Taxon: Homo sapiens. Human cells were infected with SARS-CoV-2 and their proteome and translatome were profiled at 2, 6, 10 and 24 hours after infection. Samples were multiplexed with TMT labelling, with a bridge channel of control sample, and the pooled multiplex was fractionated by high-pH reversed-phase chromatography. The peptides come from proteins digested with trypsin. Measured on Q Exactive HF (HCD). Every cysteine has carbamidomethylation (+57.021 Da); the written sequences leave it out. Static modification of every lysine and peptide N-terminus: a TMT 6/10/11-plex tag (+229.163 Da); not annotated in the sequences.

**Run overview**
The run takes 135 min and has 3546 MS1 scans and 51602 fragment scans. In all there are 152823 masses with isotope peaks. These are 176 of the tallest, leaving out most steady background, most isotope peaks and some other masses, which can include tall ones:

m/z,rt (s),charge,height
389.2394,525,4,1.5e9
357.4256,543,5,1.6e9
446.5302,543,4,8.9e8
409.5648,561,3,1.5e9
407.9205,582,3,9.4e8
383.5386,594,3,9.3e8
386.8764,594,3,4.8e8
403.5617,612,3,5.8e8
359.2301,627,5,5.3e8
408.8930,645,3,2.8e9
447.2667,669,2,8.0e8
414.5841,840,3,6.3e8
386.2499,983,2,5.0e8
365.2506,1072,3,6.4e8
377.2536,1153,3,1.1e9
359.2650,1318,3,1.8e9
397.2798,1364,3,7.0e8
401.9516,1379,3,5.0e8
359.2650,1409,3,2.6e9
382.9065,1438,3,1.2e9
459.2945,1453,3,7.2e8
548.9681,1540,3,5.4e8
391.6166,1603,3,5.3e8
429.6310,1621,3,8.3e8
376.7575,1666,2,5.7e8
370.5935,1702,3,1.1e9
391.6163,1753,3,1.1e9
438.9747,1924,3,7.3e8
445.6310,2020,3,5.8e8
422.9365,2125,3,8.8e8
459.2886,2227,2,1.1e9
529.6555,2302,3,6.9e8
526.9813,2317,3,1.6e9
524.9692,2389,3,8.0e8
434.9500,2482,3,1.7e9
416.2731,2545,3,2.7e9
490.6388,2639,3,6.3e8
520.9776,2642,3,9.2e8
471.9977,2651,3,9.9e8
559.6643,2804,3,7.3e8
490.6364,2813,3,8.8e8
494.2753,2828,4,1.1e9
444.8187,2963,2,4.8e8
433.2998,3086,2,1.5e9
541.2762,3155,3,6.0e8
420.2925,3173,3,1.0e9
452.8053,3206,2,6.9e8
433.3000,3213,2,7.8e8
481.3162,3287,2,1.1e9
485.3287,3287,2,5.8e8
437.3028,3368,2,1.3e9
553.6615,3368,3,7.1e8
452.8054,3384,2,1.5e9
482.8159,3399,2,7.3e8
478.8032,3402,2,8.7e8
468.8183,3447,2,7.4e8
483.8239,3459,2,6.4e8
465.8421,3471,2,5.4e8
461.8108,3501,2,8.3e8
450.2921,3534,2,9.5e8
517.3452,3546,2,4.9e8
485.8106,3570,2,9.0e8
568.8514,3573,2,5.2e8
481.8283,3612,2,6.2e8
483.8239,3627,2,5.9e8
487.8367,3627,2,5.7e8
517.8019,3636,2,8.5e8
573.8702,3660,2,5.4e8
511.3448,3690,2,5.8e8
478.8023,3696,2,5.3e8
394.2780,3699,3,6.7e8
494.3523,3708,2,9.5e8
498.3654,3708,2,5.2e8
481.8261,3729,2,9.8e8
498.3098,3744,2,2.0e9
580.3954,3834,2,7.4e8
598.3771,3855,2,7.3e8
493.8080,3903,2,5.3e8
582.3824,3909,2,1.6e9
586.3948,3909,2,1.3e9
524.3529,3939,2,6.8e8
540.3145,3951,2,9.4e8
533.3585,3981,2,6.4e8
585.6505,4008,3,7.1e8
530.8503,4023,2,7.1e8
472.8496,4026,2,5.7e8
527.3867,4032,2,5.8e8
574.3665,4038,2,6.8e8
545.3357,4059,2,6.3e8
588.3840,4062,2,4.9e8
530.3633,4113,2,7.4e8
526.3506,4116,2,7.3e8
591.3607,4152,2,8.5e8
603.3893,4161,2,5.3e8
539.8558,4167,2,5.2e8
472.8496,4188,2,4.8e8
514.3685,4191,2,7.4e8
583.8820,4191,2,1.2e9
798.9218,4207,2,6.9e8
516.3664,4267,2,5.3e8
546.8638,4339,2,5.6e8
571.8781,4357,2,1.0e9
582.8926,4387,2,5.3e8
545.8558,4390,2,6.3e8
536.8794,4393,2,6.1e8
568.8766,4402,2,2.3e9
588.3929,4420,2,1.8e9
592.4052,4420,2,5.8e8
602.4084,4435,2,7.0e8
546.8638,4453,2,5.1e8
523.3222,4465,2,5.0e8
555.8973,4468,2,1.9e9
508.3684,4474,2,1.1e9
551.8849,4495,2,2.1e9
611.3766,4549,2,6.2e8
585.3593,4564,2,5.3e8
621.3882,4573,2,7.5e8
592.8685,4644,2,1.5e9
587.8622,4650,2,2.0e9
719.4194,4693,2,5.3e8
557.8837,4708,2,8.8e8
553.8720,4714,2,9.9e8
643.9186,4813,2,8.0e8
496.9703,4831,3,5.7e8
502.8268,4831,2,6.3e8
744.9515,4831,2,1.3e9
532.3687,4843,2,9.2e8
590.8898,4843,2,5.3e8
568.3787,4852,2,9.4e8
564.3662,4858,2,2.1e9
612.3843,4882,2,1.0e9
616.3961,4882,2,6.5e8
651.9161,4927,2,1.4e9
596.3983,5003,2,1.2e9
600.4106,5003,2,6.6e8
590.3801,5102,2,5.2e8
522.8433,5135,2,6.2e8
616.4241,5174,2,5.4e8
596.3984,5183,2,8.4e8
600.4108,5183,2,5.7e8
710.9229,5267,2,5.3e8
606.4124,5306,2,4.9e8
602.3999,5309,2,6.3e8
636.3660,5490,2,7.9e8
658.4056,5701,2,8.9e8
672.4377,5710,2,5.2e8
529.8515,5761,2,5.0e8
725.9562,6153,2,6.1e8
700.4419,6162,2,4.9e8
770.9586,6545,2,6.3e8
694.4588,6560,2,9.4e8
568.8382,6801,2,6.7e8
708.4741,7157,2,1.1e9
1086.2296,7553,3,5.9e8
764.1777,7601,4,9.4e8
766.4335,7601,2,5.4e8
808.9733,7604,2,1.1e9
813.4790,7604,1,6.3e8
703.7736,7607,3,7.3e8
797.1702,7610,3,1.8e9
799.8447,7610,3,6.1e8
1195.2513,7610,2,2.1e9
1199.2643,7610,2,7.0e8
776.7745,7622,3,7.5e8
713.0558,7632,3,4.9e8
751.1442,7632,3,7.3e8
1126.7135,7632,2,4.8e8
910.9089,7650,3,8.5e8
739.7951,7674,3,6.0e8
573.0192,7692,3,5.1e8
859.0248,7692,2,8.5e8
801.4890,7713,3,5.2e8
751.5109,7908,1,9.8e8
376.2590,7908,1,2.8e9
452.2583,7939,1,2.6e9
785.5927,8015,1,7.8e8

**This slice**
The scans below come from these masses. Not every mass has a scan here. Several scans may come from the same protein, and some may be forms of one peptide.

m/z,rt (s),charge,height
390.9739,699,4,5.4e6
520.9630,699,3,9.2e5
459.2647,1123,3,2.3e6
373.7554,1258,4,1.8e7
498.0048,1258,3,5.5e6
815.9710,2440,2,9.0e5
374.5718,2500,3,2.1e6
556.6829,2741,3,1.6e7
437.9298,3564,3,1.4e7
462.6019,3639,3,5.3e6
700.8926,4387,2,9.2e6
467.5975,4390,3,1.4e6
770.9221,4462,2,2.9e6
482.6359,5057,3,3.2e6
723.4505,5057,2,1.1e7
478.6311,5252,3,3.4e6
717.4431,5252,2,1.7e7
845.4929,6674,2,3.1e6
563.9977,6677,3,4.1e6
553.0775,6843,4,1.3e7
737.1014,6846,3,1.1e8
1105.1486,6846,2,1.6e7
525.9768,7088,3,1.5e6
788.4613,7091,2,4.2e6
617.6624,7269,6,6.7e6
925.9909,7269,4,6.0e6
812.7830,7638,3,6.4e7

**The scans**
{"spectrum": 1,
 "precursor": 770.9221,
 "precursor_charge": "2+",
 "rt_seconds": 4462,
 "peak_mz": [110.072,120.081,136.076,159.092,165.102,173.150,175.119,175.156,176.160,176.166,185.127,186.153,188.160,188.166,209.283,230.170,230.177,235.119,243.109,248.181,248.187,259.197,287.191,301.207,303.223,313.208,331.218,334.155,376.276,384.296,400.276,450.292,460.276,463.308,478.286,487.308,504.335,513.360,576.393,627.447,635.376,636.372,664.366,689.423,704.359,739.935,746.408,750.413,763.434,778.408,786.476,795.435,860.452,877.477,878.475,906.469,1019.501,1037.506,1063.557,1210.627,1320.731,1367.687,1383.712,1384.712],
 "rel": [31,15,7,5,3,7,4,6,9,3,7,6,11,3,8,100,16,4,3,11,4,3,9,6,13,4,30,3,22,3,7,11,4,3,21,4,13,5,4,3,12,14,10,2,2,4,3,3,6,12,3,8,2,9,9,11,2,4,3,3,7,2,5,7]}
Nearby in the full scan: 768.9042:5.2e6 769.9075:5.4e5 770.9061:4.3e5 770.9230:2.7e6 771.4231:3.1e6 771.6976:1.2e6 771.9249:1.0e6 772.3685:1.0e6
ID: TFWNQMQK [almost certain, 99%]
Source protein: Mucin-3B (MUC3B, Q9H195) (or a close relative)
Identified fragments: immonium F at 120.081; immonium W at 159.092; tag ion at 230.170; a1 at 303.223; b1 at 331.218; y1 at 376.276; a2 at 450.292; b2-H2O at 460.276; b2 at 478.286; y2-NH3 at 487.308; y2 at 504.335; y3 at 635.376; a3 at 636.372; b3 at 664.366; y4-NH3 at 746.408; a4 at 750.413; y4 at 763.434; b4 at 778.408; y5-NH3 at 860.452; y5 at 877.477; a5 at 878.475; b5 at 906.469; b6-H2O at 1019.501; b6 at 1037.506; y6 at 1063.557; y7 at 1210.627

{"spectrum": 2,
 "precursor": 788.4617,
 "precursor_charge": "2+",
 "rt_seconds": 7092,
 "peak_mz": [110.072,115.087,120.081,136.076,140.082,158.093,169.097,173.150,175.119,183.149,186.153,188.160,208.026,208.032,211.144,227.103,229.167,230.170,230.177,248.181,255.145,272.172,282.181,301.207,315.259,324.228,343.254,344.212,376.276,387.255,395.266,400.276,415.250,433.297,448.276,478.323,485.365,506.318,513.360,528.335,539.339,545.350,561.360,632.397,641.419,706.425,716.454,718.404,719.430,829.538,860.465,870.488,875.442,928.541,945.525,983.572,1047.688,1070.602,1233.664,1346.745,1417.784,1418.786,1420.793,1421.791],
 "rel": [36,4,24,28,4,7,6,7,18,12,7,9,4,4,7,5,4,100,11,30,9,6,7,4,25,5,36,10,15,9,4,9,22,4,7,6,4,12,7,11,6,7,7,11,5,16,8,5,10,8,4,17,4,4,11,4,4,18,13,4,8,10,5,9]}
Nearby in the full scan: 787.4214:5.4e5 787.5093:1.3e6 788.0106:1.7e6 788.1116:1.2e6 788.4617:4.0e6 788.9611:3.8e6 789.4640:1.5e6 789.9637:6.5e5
ID: LYPILMSSGLPR [almost certain, 99%]
Source protein: Synergin gamma (SYNRG, Q9UMZ2)
Identified fragments: immonium Y at 136.076; y1-NH3 at 158.093; y1 at 175.119; tag ion at 230.170; y2-NH3 at 255.145; y2 at 272.172; a1 at 315.259; internal PIL at 324.228; b1 at 343.254; a2 at 478.323; b2 at 506.318; b4 at 716.454; b5 at 829.538; y8 at 860.465; y10 at 1070.602; y11 at 1233.664
Further peaks fit a co-eluting peptide: AFLASPEYVNLPINGNGK (3+), giving y1 at 376.276; y2 at 433.297; b2 at 448.276; b3 at 561.360; b4 at 632.397; y5 at 718.404; b5 at 719.430; y7 at 928.541; b7 at 945.525

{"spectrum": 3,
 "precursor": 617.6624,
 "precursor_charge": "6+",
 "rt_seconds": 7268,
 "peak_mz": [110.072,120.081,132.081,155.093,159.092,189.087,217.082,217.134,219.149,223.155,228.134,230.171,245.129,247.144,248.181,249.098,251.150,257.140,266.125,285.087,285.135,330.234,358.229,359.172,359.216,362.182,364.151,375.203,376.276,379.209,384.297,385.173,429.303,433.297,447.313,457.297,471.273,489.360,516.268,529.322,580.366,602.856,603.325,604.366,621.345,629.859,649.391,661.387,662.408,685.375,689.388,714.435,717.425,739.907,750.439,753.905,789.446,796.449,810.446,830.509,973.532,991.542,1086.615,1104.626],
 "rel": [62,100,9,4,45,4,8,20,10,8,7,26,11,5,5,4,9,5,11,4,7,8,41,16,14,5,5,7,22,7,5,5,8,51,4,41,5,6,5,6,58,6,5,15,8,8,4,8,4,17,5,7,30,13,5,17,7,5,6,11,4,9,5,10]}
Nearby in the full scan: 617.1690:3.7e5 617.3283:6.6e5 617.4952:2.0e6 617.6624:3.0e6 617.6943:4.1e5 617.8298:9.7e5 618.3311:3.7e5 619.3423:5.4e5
ID: QVFGQTTIHQHIPFNWDSEFVQLHFGK at M+2 [almost certain, 98%]
Source protein: Electrogenic aspartate/glutamate antiporter SLC25A13, mitochondrial (SLC25A13, Q9UJS0)
Identified fragments: immonium H at 110.072; immonium F at 120.081; immonium W at 159.092; internal SE-CO at 189.087; internal SE at 217.082; internal PF-CO at 217.134; internal VF-CO at 219.149; internal IH-CO at 223.155; internal VQ at 228.134; tag ion at 230.171; internal PF at 245.129; internal VF at 247.144; internal IH at 251.150; internal HF-CO at 257.140; internal HQ at 266.125; internal HF at 285.135; a1 at 330.234; b1 at 358.229; internal PFN at 359.172; y4++ at 359.216; internal SEF at 364.151; internal FVQ at 375.203; y1 at 376.276; internal IHQ at 379.209; a2 at 429.303; y2 at 433.297; b2 at 457.297; y6-NH3++ at 471.273; internal IHQH at 516.268; y7++ at 529.322; y3 at 580.366; y8++ at 602.856; b3 at 604.366; b9++ at 621.345; b4 at 661.387; b10++ at 685.375; y4 at 717.425; b11++ at 753.905; b5 at 789.446; b12++ at 810.446; y5 at 830.509; b7-H2O at 973.532; b7 at 991.542; b8-H2O at 1086.615; b8 at 1104.626

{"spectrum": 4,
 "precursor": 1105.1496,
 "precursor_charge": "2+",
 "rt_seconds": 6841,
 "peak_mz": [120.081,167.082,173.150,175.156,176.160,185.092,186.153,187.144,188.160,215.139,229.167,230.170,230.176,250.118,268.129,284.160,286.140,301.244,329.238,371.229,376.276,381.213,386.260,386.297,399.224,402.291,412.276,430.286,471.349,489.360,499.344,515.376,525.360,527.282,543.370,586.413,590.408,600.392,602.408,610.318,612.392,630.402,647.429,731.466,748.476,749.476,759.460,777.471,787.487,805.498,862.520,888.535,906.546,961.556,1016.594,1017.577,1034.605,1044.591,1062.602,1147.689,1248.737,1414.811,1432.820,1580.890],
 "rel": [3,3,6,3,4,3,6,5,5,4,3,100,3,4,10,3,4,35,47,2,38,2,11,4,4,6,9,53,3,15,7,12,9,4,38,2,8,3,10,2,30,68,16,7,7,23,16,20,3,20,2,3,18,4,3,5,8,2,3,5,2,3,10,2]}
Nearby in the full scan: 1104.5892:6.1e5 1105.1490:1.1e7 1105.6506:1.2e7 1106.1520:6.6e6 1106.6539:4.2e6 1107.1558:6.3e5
ID: VTLSFPSTLQTGTGTLK [almost certain, 99%]
Source protein: Puromycin-sensitive aminopeptidase (NPEPPS, P55786) (or a close relative)
Identified fragments: immonium F at 120.081; internal PS-H2O at 167.082; internal PS at 185.092; internal TL-CO at 187.144; internal TL at 215.139; tag ion at 230.170; internal PST-H2O at 268.129; internal PST at 286.140; a1 at 301.244; b1 at 329.238; y1 at 376.276; internal PSTL at 399.224; a2 at 402.291; b2-H2O at 412.276; b2 at 430.286; y2-H2O at 471.349; y2 at 489.360; a3 at 515.376; b3-H2O at 525.360; internal PSTLQ at 527.282; b3 at 543.370; y3 at 590.408; a4 at 602.408; b4-H2O at 612.392; b4 at 630.402; y4 at 647.429; y5 at 748.476; a5 at 749.476; b5-H2O at 759.460; b5 at 777.471; y6-H2O at 787.487; y6 at 805.498; y7-H2O at 888.535; y7 at 906.546; b7 at 961.556; y8-H2O at 1016.594; y8-NH3 at 1017.577; y8 at 1034.605; b8-H2O at 1044.591; b8 at 1062.602; y9 at 1147.689; y10 at 1248.737; y12-H2O at 1414.811; y12 at 1432.820

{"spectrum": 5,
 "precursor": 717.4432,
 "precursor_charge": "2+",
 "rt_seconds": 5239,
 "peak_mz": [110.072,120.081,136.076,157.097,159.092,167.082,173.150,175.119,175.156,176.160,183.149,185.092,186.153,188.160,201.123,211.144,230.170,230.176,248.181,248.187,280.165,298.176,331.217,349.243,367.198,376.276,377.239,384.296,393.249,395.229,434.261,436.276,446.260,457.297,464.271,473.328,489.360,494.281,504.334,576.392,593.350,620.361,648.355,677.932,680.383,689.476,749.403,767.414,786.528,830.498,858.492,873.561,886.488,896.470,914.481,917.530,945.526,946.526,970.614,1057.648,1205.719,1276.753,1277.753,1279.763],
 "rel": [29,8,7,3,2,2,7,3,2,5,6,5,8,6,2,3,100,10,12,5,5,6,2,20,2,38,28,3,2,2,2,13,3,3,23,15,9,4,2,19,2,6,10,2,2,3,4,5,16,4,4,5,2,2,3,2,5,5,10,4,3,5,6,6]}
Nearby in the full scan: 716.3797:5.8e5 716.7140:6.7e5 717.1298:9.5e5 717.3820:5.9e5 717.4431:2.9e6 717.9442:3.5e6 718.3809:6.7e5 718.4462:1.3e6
ID: FSPSPLSIK [almost certain, 99%]
Source protein: [Pyruvate dehydrogenase (acetyl-transferring)] kinase isozyme 3, mitochondrial (PDK3, Q15120)
Identified fragments: immonium F at 120.081; internal SP-CO at 157.097; internal SP-H2O at 167.082; internal PL-CO at 183.149; internal SP at 185.092; internal LS at 201.123; internal PL at 211.144; tag ion at 230.170; internal SPL-H2O at 280.165; internal SPL at 298.176; a1 at 349.243; y1 at 376.276; b1 at 377.239; internal PSPL at 395.229; a2 at 436.276; b2-H2O at 446.260; b2 at 464.271; y2 at 489.360; y3 at 576.392; a4 at 620.361; b4 at 648.355; y4 at 689.476; y5 at 786.528; a6 at 830.498; b6 at 858.492; y6 at 873.561; a7 at 917.530; b7 at 945.526; b7 M+1 at 946.526; y7 at 970.614; y8 at 1057.648

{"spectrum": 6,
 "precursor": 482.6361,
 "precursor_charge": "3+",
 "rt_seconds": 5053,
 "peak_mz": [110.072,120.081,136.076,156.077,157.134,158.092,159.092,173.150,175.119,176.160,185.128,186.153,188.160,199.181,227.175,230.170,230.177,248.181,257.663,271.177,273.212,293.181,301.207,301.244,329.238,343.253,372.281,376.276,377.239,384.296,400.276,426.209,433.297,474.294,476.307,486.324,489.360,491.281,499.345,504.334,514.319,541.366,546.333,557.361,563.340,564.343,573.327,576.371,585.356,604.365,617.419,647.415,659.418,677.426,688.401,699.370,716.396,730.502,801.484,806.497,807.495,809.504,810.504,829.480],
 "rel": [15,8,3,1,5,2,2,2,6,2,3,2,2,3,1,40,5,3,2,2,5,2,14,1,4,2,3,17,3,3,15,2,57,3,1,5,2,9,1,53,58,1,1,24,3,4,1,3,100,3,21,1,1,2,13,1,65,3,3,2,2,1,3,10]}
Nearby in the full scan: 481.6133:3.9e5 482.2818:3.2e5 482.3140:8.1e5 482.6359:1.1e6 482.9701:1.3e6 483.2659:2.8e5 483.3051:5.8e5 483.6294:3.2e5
ID: AVNAMILAGK [almost certain, 99%]
Source protein: BAR/IMD domain-containing adapter protein 2-like 1 (BAIAP2L1, Q9UHR4)
Identified fragments: internal LA-CO at 157.134; internal LA at 185.128; internal IL-CO at 199.181; internal IL at 227.175; tag ion at 230.170; a1 at 273.212; b1 at 301.207; a2 at 372.281; y1 at 376.276; b2 at 400.276; y2 at 433.297; a3 at 486.324; y3 at 504.334; b3 at 514.319; a4 at 557.361; b4 at 585.356; y4 at 617.419; a5 at 688.401; b5-NH3 at 699.370; b5 at 716.396; y5 at 730.502; a6 at 801.484; b6 at 829.480

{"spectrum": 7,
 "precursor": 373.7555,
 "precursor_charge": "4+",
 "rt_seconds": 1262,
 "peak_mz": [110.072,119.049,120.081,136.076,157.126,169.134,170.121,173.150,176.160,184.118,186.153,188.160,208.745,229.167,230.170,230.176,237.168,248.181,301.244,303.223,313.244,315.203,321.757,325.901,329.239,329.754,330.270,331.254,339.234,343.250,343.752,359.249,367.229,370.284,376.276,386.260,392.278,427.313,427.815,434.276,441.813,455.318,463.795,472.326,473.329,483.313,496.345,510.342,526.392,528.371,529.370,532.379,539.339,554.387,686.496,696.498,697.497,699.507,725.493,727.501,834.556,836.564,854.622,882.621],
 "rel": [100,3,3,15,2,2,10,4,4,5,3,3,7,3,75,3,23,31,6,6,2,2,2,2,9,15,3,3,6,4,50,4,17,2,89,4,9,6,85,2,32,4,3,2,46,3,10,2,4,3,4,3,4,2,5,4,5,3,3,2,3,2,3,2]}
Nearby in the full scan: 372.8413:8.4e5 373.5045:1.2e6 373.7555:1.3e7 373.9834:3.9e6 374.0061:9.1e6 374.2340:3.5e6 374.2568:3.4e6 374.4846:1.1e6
ID: VKPVHPK [almost certain, 99%]
Source protein: RNA-binding protein 28 (RBM28, Q9NW13)
Identified fragments: immonium H at 110.072; tag ion at 230.170; y2++ at 237.168; a1 at 301.244; b1 at 329.239; b2++ at 343.752; y1-NH3 at 359.249; y1 at 376.276; b3++ at 392.278; b4++ at 441.813; y2-H2O at 455.318; y2 at 473.329; b5++ at 510.342; internal KPV at 554.387; b2 at 686.496; a4 at 854.622; b4 at 882.621

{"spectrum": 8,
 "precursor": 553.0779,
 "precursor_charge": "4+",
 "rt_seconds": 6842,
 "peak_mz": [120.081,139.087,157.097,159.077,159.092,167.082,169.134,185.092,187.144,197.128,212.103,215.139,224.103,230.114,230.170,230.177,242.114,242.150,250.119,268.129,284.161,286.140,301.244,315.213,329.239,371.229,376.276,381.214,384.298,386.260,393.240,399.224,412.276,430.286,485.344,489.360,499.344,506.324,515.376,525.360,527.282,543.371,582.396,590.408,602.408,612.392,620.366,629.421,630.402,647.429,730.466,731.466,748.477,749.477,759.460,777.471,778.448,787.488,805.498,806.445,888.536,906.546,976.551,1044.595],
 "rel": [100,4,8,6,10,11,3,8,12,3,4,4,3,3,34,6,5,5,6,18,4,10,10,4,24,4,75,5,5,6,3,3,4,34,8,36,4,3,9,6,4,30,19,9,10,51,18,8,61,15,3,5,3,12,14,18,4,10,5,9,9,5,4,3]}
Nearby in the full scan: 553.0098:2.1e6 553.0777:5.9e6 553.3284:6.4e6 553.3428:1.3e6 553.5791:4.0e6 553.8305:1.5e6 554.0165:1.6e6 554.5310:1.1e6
Same neutral mass as scan 4, in a different charge state and at about the same time. Shared peaks include scan 4's b5, y1, y2, y3, y4, y5, y6 and y7.
ID: VTLSFPSTLQTGTGTLK [almost certain, 99%]
Source protein: Puromycin-sensitive aminopeptidase (NPEPPS, P55786) (or a close relative)
Identified fragments: immonium F at 120.081; internal PS-CO at 157.097; internal TG at 159.077; internal PS-H2O at 167.082; internal PS at 185.092; internal TL-CO at 187.144; internal TL-H2O at 197.128; internal QT-H2O at 212.103; internal TL at 215.139; internal QT at 230.114; tag ion at 230.170; internal LQ at 242.150; internal PST-H2O at 268.129; internal PST at 286.140; a1 at 301.244; y4-H2O++ at 315.213; b1 at 329.239; y1 at 376.276; internal PSTL at 399.224; b2-H2O at 412.276; b2 at 430.286; y2 at 489.360; a3 at 515.376; b3-H2O at 525.360; internal PSTLQ at 527.282; b3 at 543.371; y3 at 590.408; a4 at 602.408; b4-H2O at 612.392; y4-H2O at 629.421; b4 at 630.402; y4 at 647.429; y5-H2O at 730.466; y5 at 748.477; a5 at 749.477; b5-H2O at 759.460; b5 at 777.471; y6-H2O at 787.488; y6 at 805.498; y7-H2O at 888.536; y7 at 906.546; b8-H2O at 1044.595

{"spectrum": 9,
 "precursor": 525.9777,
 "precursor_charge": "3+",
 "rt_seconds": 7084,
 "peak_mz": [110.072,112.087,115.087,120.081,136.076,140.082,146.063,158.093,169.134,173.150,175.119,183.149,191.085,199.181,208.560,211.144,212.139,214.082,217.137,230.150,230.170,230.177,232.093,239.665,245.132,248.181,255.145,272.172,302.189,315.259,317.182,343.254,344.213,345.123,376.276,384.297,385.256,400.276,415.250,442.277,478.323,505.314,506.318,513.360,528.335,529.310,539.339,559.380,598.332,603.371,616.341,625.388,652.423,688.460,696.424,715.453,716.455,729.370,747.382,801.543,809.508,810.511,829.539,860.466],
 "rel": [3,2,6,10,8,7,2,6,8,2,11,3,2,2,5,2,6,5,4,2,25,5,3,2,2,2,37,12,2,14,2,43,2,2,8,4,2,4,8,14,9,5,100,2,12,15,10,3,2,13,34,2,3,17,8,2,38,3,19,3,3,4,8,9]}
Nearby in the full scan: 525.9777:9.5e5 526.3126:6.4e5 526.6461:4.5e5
The same neutral mass as scan 2, at another charge and at about the same time. Recurring here: that scan's b1, b2, b4, b5, y1, y2 and y8.
ID: LYPILMSSGLPR [almost certain, 99%]
Source protein: Synergin gamma (SYNRG, Q9UMZ2)
Identified fragments: immonium R-NH3 at 112.087; immonium Y at 136.076; y1-NH3 at 158.093; y1 at 175.119; internal PI-CO at 183.149; internal PI at 211.144; internal SSG-H2O at 214.082; internal LM-CO at 217.137; tag ion at 230.170; internal SSG at 232.093; internal LM at 245.132; y2-NH3 at 255.145; y2 at 272.172; a1 at 315.259; b1 at 343.254; y3 at 385.256; y4 at 442.277; a2 at 478.323; b2 at 506.318; y5 at 529.310; y6-H2O at 598.332; b3 at 603.371; y6 at 616.341; a4 at 688.460; b4 at 716.455; y7-H2O at 729.370; y7 at 747.382; a5 at 801.543; b5 at 829.539; y8 at 860.466
Further peaks fit a co-eluting peptide: NALPALLIYK (3+), giving y1 at 376.276; b2 at 415.250; b3 at 528.335; y2 at 539.339; b4 at 625.388; y3 at 652.423; b5 at 696.424; b6 at 809.508

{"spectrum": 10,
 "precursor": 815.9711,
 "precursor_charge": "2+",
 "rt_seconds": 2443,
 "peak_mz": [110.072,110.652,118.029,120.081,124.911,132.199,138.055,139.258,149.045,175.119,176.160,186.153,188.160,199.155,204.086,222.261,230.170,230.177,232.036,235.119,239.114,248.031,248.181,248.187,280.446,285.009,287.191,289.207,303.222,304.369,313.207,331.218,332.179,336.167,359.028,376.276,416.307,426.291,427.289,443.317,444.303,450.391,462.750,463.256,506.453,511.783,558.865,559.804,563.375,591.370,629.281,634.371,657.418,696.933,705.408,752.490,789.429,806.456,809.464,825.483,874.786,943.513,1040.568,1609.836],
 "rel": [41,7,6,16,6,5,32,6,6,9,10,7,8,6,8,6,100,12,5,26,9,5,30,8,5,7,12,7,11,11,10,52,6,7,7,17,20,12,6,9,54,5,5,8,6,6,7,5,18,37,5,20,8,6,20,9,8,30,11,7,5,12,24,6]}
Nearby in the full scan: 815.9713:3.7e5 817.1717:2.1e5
ID: TIFPHTAGSNK [almost certain, 99%]
Source protein: BAR/IMD domain-containing adapter protein 2-like 1 (BAIAP2L1, Q9UHR4)
Identified fragments: immonium H at 110.072; immonium F at 120.081; tag ion at 230.170; internal PH at 235.119; internal HT at 239.114; a1 at 303.222; b1 at 331.218; internal PHT at 336.167; y1 at 376.276; a2 at 416.307; b2-H2O at 426.291; b2 at 444.303; y7-H2O++ at 463.256; y8-H2O++ at 511.783; a3 at 563.375; b3 at 591.370; y4 at 634.371; y5 at 705.408; y6-NH3 at 789.429; y6 at 806.456; b5 at 825.483; y7 at 943.513; y8 at 1040.568

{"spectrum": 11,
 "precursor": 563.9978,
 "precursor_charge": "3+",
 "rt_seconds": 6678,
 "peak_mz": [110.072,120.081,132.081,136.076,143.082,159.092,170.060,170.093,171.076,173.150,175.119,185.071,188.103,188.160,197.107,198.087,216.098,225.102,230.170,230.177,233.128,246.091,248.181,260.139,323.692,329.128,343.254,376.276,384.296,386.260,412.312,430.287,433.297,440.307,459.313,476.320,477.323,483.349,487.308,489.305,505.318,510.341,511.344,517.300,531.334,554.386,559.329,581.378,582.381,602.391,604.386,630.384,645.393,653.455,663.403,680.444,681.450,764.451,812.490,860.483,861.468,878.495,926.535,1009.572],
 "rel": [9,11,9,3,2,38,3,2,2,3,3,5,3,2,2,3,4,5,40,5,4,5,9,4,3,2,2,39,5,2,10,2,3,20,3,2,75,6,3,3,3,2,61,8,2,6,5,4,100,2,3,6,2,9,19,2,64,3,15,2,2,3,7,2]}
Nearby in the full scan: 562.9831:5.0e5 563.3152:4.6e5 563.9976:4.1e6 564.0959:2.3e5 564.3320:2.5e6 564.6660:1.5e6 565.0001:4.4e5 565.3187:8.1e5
ID: PIAAVMNTWTK [almost certain, 99%]
Source protein: Puromycin-sensitive aminopeptidase (NPEPPS, P55786)
Identified fragments: internal AA at 143.082; immonium W at 159.092; internal NT-CO at 188.103; internal NT-H2O at 198.087; internal NT at 216.098; tag ion at 230.170; internal MN at 246.091; y3-NH3++ at 323.692; y1 at 376.276; a2 at 412.312; b2 at 440.307; y2-H2O at 459.313; y2 at 477.323; a3 at 483.349; b3 at 511.344; a4 at 554.386; b4 at 582.381; y3-H2O at 645.393; a5 at 653.455; y3 at 663.403; b5 at 681.450; y4 at 764.451; b6 at 812.490; y5-H2O at 860.483; y5-NH3 at 861.468; y5 at 878.495; b7 at 926.535; b8-H2O at 1009.572

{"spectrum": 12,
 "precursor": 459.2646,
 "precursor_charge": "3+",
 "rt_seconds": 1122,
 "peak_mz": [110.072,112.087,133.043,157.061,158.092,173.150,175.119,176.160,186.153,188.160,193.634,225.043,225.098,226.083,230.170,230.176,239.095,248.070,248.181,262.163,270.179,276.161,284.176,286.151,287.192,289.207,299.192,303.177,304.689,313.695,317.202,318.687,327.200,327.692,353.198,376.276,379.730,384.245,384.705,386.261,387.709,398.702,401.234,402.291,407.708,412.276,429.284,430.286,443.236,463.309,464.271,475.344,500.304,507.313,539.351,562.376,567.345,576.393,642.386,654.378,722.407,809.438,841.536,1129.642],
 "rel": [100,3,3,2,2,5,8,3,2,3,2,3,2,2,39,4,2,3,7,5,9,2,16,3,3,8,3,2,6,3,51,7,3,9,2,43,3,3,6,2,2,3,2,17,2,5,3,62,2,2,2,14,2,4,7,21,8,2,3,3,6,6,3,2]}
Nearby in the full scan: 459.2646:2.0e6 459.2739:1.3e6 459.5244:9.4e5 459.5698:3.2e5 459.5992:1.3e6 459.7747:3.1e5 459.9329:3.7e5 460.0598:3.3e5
ID: SLHSCSVK [almost certain, 99%]
Source protein: Nuclear factor of activated T-cells 5 (NFAT5, O94916)
Identified fragments: immonium H at 110.072; immonium C(cam) at 133.043; internal HS at 225.098; tag ion at 230.170; internal SC at 248.070; b3++ at 284.176; a1 at 289.207; b1 at 317.202; b4-H2O++ at 318.687; b4++ at 327.692; y4-NH3++ at 353.198; y1 at 376.276; b5-H2O++ at 398.702; a2 at 402.291; b5++ at 407.708; b2-H2O at 412.276; b2 at 430.286; y2 at 475.344; a3 at 539.351; y3 at 562.376; b3 at 567.345; b4 at 654.378; y4 at 722.407; y5 at 809.438

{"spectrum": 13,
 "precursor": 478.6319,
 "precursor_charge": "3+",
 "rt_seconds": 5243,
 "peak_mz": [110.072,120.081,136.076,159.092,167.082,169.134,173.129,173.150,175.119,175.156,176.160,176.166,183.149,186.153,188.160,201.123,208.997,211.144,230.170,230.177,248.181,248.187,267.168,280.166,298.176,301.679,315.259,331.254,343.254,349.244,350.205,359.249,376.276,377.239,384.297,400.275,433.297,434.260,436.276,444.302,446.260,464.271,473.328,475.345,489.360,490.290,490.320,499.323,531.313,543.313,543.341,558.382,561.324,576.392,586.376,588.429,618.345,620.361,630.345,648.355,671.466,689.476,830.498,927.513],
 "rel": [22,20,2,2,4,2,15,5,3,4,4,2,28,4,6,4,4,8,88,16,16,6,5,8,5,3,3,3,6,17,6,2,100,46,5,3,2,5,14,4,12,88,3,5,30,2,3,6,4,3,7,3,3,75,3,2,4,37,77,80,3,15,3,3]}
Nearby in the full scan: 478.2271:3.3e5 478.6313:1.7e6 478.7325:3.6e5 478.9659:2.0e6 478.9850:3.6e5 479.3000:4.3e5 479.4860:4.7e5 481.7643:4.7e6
Same neutral mass as scan 5, at another charge and at about the same time. Recurring here: scan 5's b1, b2, b4, y1, y2, y3 and y4.
ID: FSPSPLSIK [almost certain, 99%]
Source protein: [Pyruvate dehydrogenase (acetyl-transferring)] kinase isozyme 3, mitochondrial (PDK3, Q15120)
Identified fragments: immonium F at 120.081; internal LS-CO at 173.129; internal PL-CO at 183.149; internal LS at 201.123; internal PL at 211.144; tag ion at 230.170; internal SPL-H2O at 280.166; internal SPL at 298.176; a1 at 349.244; y1-NH3 at 359.249; y1 at 376.276; b1 at 377.239; a2 at 436.276; b2-H2O at 446.260; b2 at 464.271; y2 at 489.360; b3-H2O at 543.313; y3-H2O at 558.382; b3 at 561.324; y3 at 576.392; a4 at 620.361; b4-H2O at 630.345; b4 at 648.355; y4-H2O at 671.466; y4 at 689.476; b7-H2O at 927.513

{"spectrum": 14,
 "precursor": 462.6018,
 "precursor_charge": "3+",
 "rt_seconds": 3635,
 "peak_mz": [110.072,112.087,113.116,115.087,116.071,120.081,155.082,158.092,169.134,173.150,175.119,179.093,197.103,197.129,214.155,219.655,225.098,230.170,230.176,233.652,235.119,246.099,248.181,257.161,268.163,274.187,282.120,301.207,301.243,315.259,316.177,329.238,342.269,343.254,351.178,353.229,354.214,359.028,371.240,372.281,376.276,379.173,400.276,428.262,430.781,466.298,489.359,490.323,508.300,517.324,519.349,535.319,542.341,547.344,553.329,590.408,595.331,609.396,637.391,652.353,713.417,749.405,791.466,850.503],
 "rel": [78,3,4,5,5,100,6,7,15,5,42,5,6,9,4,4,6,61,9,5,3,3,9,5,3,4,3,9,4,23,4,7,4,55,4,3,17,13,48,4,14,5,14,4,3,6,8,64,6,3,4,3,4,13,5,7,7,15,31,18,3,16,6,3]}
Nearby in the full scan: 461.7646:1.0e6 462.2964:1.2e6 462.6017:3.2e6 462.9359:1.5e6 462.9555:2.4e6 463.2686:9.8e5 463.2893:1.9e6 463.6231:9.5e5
ID: IFFPGSHPVR [almost certain, 99%]
Source protein: Histone-lysine N-methyltransferase SMYD3 (SMYD3, Q9H7B4)
Identified fragments: immonium H at 110.072; immonium R-NH3 at 112.087; immonium F at 120.081; internal PG at 155.082; y1-NH3 at 158.092; internal PV-CO at 169.134; y1 at 175.119; internal SH-CO at 197.103; internal PV at 197.129; internal SH at 225.098; tag ion at 230.170; internal HP at 235.119; y2-NH3 at 257.161; y2 at 274.187; internal GSH at 282.120; a1 at 315.259; b1 at 343.254; y3-H2O at 353.229; y3-NH3 at 354.214; y3 at 371.240; internal PGSH at 379.173; b2 at 490.323; y4 at 508.300; y5 at 595.331; a3 at 609.396; b3 at 637.391; y6 at 652.353; y7 at 749.405; b5 at 791.466

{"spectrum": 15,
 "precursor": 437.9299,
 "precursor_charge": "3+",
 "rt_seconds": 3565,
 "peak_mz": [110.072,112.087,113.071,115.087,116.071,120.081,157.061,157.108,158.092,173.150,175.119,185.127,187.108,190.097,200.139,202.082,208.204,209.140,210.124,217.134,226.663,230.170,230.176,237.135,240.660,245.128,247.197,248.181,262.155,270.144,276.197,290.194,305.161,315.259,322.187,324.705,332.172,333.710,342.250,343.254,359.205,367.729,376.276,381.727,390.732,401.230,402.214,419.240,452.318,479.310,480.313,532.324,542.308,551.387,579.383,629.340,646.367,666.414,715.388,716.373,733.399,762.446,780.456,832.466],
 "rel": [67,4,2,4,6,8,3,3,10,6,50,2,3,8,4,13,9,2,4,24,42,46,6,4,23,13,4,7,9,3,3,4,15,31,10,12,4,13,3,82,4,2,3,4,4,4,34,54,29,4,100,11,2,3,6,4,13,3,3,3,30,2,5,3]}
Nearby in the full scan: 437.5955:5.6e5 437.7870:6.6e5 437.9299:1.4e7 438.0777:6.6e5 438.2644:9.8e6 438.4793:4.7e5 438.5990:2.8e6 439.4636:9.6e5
ID: LHVSNIPFR [almost certain, 99%]
Source protein: RNA binding protein fox-1 homolog 1 (RBFOX1, Q9NWB1) (or a close relative)
Identified fragments: immonium H at 110.072; immonium R-NH3 at 112.087; immonium F at 120.081; y1-H2O at 157.108; y1-NH3 at 158.092; y1 at 175.119; internal VS at 187.108; internal SN at 202.082; internal HV-CO at 209.140; y3++ at 210.124; internal PF-CO at 217.134; tag ion at 230.170; internal HV at 237.135; b2++ at 240.660; internal PF at 245.128; b3++ at 290.194; y2-NH3 at 305.161; a1 at 315.259; y2 at 322.187; b4-H2O++ at 324.705; b4++ at 333.710; b1 at 343.254; b5-H2O++ at 381.727; b5++ at 390.732; y3-H2O at 401.230; y3-NH3 at 402.214; y3 at 419.240; a2 at 452.318; b2 at 480.313; y4 at 532.324; a3 at 551.387; b3 at 579.383; y5-NH3 at 629.340; y5 at 646.367; b4 at 666.414; y6-H2O at 715.388; y6-NH3 at 716.373; y6 at 733.399; b5-H2O at 762.446; b5 at 780.456; y7 at 832.466

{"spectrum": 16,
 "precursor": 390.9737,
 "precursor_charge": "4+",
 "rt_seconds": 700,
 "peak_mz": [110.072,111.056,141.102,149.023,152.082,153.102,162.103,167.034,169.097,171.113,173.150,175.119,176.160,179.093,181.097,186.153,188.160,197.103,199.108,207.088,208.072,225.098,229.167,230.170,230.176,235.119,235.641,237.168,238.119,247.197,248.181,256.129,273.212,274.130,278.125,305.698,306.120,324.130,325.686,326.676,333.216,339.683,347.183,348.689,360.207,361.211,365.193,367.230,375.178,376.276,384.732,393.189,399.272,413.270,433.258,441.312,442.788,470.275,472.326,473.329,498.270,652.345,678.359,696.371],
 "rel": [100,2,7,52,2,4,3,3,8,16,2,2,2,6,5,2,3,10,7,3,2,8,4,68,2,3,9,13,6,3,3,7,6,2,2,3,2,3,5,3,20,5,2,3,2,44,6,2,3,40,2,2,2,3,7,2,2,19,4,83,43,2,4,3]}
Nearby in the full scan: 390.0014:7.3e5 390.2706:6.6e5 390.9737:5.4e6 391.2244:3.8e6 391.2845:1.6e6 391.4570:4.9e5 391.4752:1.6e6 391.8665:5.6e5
ID: MHPTPASHPK [almost certain, 99%]
Source protein: Synergin gamma (SYNRG, Q9UMZ2)
Identified fragments: immonium H at 110.072; internal PA-CO at 141.102; internal PA at 169.097; internal PT-CO at 171.113; internal PT-H2O at 181.097; internal SH-CO at 197.103; internal PT at 199.108; internal SH-H2O at 207.088; internal SH at 225.098; tag ion at 230.170; internal HP at 235.119; y2++ at 237.168; internal PAS-H2O at 238.119; internal PAS at 256.129; y3++ at 305.698; a1 at 333.216; b4-H2O++ at 339.683; b4++ at 348.689; b1 at 361.211; y1 at 376.276; y5++ at 384.732; internal PASH at 393.189; y6++ at 433.258; a2 at 470.275; y2 at 473.329; b2 at 498.270; b4-H2O at 678.359; b4 at 696.371

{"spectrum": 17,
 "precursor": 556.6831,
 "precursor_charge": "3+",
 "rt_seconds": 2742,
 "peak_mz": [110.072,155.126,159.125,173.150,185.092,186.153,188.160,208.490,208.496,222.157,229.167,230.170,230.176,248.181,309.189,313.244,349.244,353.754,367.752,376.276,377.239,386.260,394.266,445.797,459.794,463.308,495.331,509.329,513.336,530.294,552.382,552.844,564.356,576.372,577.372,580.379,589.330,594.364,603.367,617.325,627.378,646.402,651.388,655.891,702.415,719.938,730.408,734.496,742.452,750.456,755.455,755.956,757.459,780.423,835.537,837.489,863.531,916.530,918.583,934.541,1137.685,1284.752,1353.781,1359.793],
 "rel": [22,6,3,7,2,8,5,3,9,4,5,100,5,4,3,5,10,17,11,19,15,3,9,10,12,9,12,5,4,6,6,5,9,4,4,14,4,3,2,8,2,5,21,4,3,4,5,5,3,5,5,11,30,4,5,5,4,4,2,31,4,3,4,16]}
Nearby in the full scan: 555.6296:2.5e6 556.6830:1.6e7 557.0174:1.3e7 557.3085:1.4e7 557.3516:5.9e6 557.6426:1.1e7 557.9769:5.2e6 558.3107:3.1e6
ID: FKPSVSTSK [almost certain, 99%]
Source protein: Electrogenic aspartate/glutamate antiporter SLC25A13, mitochondrial (SLC25A13, Q9UJS0)
Identified fragments: tag ion at 230.170; a1 at 349.244; b2++ at 367.752; y1 at 376.276; b1 at 377.239; b4++ at 459.794; y2 at 463.308; b5++ at 509.329; b6++ at 552.844; y3 at 564.356; b7-H2O++ at 594.364; b7++ at 603.367; y8++ at 646.402; y4 at 651.388; b2 at 734.496; y5 at 750.456; y6 at 837.489; y7-H2O at 916.530; b4 at 918.583; y7 at 934.541

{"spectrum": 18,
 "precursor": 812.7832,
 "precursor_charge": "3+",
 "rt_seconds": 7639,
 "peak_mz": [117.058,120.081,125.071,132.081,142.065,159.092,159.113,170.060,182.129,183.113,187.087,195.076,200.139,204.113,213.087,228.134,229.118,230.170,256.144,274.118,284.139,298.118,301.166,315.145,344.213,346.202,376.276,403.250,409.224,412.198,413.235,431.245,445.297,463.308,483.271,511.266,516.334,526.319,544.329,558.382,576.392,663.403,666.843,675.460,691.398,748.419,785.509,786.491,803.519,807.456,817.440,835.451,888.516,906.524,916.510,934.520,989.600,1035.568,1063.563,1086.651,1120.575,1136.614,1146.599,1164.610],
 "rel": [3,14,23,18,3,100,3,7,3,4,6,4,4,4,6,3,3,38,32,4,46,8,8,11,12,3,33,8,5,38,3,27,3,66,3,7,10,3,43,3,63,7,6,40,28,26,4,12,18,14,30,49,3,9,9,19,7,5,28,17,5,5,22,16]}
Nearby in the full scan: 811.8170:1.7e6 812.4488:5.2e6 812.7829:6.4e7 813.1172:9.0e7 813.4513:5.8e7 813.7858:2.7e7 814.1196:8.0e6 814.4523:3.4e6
ID: NSLFGSVETWPWQVLSK [almost certain, 99%]
Source protein: Heme-binding protein 1 (HEBP1, Q9NRV9)
Identified fragments: immonium F at 120.081; immonium W at 159.092; internal QV-CO at 200.139; internal QV at 228.134; internal VE at 229.118; tag ion at 230.170; internal WP-CO at 256.144; internal WP at 284.139; internal WQ at 315.145; b1 at 344.213; y1 at 376.276; a2 at 403.250; internal PWQ at 412.198; b2-H2O at 413.235; b2 at 431.245; y2-H2O at 445.297; y2 at 463.308; internal PWQV at 511.266; a3 at 516.334; b3-H2O at 526.319; b3 at 544.329; y3-H2O at 558.382; y3 at 576.392; a4 at 663.403; y4 at 675.460; b4 at 691.398; b5 at 748.419; y5-H2O at 785.509; y5-NH3 at 786.491; y5 at 803.519; a6 at 807.456; b6-H2O at 817.440; b6 at 835.451; a7 at 906.524; b7-H2O at 916.510; b7 at 934.520; y6 at 989.600; a8 at 1035.568; b8 at 1063.563; y7 at 1086.651; a9 at 1136.614; b9-H2O at 1146.599; b9 at 1164.610

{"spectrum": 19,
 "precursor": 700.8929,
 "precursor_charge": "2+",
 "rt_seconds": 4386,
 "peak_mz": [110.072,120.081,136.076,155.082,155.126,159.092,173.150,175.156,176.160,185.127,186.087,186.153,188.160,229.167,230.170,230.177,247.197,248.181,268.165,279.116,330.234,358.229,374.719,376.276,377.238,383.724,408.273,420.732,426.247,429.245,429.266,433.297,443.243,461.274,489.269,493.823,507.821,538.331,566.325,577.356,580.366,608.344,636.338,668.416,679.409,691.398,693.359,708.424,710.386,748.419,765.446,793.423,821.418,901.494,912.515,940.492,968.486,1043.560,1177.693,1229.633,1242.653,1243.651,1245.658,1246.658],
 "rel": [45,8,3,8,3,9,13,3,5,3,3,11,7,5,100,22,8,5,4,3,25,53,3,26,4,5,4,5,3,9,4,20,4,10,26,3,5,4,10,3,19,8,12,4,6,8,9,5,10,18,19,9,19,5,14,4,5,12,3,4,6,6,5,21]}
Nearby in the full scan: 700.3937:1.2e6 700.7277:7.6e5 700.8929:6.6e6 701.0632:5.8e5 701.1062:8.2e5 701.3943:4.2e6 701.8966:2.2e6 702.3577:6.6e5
ID: QMFGQFGK [almost certain, 99%]
Source protein: RNA binding protein fox-1 homolog 1 (RBFOX1, Q9NWB1) (or a close relative)
Identified fragments: immonium F at 120.081; internal GQ at 186.087; tag ion at 230.170; internal MF at 279.116; a1 at 330.234; b1 at 358.229; y1 at 376.276; y2 at 433.297; a2 at 461.274; b2 at 489.269; y3 at 580.366; a3 at 608.344; b3 at 636.338; y4-NH3 at 691.398; b4 at 693.359; y4 at 708.424; y5-NH3 at 748.419; y5 at 765.446; a5 at 793.423; b5 at 821.418; y6 at 912.515; a6 at 940.492; b6 at 968.486; y7 at 1043.560

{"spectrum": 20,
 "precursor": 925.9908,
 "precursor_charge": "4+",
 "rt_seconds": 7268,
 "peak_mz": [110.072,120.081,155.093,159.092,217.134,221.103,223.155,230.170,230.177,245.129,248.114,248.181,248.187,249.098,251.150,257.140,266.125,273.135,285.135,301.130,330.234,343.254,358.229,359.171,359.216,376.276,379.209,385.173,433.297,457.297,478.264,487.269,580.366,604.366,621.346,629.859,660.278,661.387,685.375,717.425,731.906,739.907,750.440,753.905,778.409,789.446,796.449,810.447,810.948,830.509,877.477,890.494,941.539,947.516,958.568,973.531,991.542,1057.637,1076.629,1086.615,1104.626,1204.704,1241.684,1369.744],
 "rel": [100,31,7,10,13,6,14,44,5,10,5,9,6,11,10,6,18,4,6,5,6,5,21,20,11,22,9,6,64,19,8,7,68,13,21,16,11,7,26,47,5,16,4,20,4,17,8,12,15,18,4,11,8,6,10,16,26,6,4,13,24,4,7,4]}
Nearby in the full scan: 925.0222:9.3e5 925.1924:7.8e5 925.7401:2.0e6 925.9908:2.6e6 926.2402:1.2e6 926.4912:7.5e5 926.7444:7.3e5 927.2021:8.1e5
ID: QVFGQTTIHQHIPFNWDSEFVQLHFGK at M+2 [almost certain, 99%]
Source protein: Electrogenic aspartate/glutamate antiporter SLC25A13, mitochondrial (SLC25A13, Q9UJS0)
Identified fragments: immonium H at 110.072; immonium F at 120.081; immonium W at 159.092; internal PF-CO at 217.134; internal IH-CO at 223.155; tag ion at 230.170; internal PF at 245.129; internal IH at 251.150; internal HF-CO at 257.140; internal HQ at 266.125; internal NW-CO at 273.135; internal HF at 285.135; internal NW at 301.130; a1 at 330.234; b1 at 358.229; internal PFN at 359.171; y4++ at 359.216; y1 at 376.276; internal IHQ at 379.209; y2 at 433.297; b2 at 457.297; y3 at 580.366; b3 at 604.366; b9++ at 621.346; internal PFNWD at 660.278; b4 at 661.387; b10++ at 685.375; y4 at 717.425; b11++ at 753.905; b5 at 789.446; b12++ at 810.447; b12++ M+1 at 810.948; y5 at 830.509; b6 at 890.494; y6-NH3 at 941.539; y6 at 958.568; b7-H2O at 973.531; b7 at 991.542; y7 at 1057.637; a8 at 1076.629; b8-H2O at 1086.615; b8 at 1104.626; y8 at 1204.704; b9 at 1241.684; b10 at 1369.744

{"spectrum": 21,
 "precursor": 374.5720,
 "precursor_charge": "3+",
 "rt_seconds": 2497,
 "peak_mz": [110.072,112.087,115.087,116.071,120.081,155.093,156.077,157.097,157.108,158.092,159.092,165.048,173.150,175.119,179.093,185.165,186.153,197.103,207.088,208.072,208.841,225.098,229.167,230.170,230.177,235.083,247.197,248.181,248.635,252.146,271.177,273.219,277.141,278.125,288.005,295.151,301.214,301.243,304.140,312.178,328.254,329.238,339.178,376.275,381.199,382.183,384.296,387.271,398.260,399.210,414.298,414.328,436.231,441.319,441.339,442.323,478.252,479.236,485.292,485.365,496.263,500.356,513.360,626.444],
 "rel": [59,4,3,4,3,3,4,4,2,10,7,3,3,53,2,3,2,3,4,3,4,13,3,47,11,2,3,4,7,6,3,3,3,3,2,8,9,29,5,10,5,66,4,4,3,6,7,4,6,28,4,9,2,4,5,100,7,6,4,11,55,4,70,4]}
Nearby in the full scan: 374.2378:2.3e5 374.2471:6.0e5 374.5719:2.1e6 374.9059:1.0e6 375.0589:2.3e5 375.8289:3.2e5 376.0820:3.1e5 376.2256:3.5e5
ID: VLALPSHR [almost certain, 99%]
Source protein: RNA-binding protein 28 (RBM28, Q9NW13)
Identified fragments: immonium H at 110.072; immonium R-NH3 at 112.087; y1-H2O at 157.108; y1-NH3 at 158.092; y1 at 175.119; internal SH-CO at 197.103; internal SH-H2O at 207.088; internal SH at 225.098; tag ion at 230.170; y4++ at 248.635; y2-NH3 at 295.151; a1 at 301.243; y2 at 312.178; b1 at 329.238; y3-H2O at 381.199; y3-NH3 at 382.183; y3 at 399.210; a2 at 414.328; b2 at 442.323; y4-H2O at 478.252; y4-NH3 at 479.236; a3 at 485.365; y4 at 496.263; b3 at 513.360; b4 at 626.444

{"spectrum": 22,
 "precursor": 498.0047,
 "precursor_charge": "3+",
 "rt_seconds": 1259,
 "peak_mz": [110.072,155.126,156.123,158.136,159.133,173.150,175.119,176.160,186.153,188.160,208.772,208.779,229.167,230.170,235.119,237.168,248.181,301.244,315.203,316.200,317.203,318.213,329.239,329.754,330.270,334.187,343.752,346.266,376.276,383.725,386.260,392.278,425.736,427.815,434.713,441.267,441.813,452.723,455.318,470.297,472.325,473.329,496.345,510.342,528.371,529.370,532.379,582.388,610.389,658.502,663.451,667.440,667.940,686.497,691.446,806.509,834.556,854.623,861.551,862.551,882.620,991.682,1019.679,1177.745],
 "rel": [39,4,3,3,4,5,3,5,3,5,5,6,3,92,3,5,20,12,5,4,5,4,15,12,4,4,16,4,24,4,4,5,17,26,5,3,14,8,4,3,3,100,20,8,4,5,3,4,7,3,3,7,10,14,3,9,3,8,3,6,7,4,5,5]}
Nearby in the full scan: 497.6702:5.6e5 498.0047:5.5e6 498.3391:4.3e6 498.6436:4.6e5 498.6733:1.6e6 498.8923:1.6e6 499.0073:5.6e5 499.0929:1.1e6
Same neutral mass as scan 7, at another charge and at about the same time. Shared peaks include scan 7's b2++, b3++, b4, b4++, b5++, y1, y2 and y2++.
ID: VKPVHPK [almost certain, 99%]
Source protein: RNA-binding protein 28 (RBM28, Q9NW13)
Identified fragments: immonium H at 110.072; tag ion at 230.170; internal HP at 235.119; y2++ at 237.168; a1 at 301.244; b1 at 329.239; internal PVH at 334.187; b2++ at 343.752; y1 at 376.276; b3++ at 392.278; b4++ at 441.813; y2-H2O at 455.318; y2 at 473.329; b5++ at 510.342; y6++ at 582.388; y3 at 610.389; a2 at 658.502; b2 at 686.497; y4-H2O at 691.446; y5 at 806.509; a4 at 854.623; b4 at 882.620; a5 at 991.682; b5 at 1019.679

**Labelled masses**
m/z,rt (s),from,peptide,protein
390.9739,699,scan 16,MHPTPASHPK,SYNRG
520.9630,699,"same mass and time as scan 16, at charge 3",MHPTPASHPK,SYNRG
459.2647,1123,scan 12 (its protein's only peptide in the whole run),SLHSCSVK,NFAT5 (rests on one peptide)
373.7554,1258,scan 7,VKPVHPK,RBM28
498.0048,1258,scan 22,VKPVHPK,RBM28
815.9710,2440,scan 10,TIFPHTAGSNK,BAIAP2L1
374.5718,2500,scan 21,VLALPSHR,RBM28
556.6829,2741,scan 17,FKPSVSTSK,SLC25A13
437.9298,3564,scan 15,LHVSNIPFR,RBFOX1 (or a close relative)
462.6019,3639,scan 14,IFFPGSHPVR,SMYD3
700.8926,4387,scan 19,QMFGQFGK,RBFOX1 (or a close relative)
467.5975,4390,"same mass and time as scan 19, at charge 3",QMFGQFGK,RBFOX1 (or a close relative)
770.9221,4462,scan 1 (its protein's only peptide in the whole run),TFWNQMQK,MUC3B (or a close relative) (rests on one peptide)
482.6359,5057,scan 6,AVNAMILAGK,BAIAP2L1
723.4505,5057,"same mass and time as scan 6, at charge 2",AVNAMILAGK,BAIAP2L1
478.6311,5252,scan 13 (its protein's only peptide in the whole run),FSPSPLSIK,PDK3 (rests on one peptide)
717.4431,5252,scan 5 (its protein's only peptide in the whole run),FSPSPLSIK,PDK3 (rests on one peptide)
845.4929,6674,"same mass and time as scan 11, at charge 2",PIAAVMNTWTK,NPEPPS
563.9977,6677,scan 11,PIAAVMNTWTK,NPEPPS
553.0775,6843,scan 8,VTLSFPSTLQTGTGTLK,NPEPPS (or a close relative)
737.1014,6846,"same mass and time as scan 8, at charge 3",VTLSFPSTLQTGTGTLK,NPEPPS (or a close relative)
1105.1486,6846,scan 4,VTLSFPSTLQTGTGTLK,NPEPPS (or a close relative)
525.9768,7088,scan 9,LYPILMSSGLPR,SYNRG
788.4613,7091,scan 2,LYPILMSSGLPR,SYNRG
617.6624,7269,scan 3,QVFGQTTIHQHIPFNWDSEFVQLHFGK at M+2,SLC25A13
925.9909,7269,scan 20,QVFGQTTIHQHIPFNWDSEFVQLHFGK at M+2,SLC25A13
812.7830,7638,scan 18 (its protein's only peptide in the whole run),NSLFGSVETWPWQVLSK,HEBP1 (rests on one peptide)

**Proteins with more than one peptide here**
- Scans 2, 9 and 16: 2 peptides of Synergin gamma (SYNRG, Q9UMZ2). These scans cover residues 185-194 and 321-332 of its 1314 residues.
- Scans 3, 17 and 20: 2 peptides of Electrogenic aspartate/glutamate antiporter SLC25A13, mitochondrial (SLC25A13, Q9UJS0). These scans cover residues 114-140 and 661-669 of its 675 residues.
- Scans 4, 8 and 11: 2 peptides of Puromycin-sensitive aminopeptidase (NPEPPS, P55786). These scans cover residues 129-145 and 489-499 of its 919 residues. 1 of the peptides could also come from a close relative.
- Scans 6 and 10: 2 peptides of BAR/IMD domain-containing adapter protein 2-like 1 (BAIAP2L1, Q9UHR4). These scans cover residues 40-49 and 346-356 of its 511 residues.
- Scans 7, 21 and 22: 2 peptides of RNA-binding protein 28 (RBM28, Q9NW13). These scans cover residues 670-677 and 689-695 of its 759 residues.
- Scans 15 and 19: 2 peptides of RNA binding protein fox-1 homolog 1 (RBFOX1, Q9NWB1). These scans cover residues 119-127 and 135-142 of its 397 residues. Each could also come from a close relative.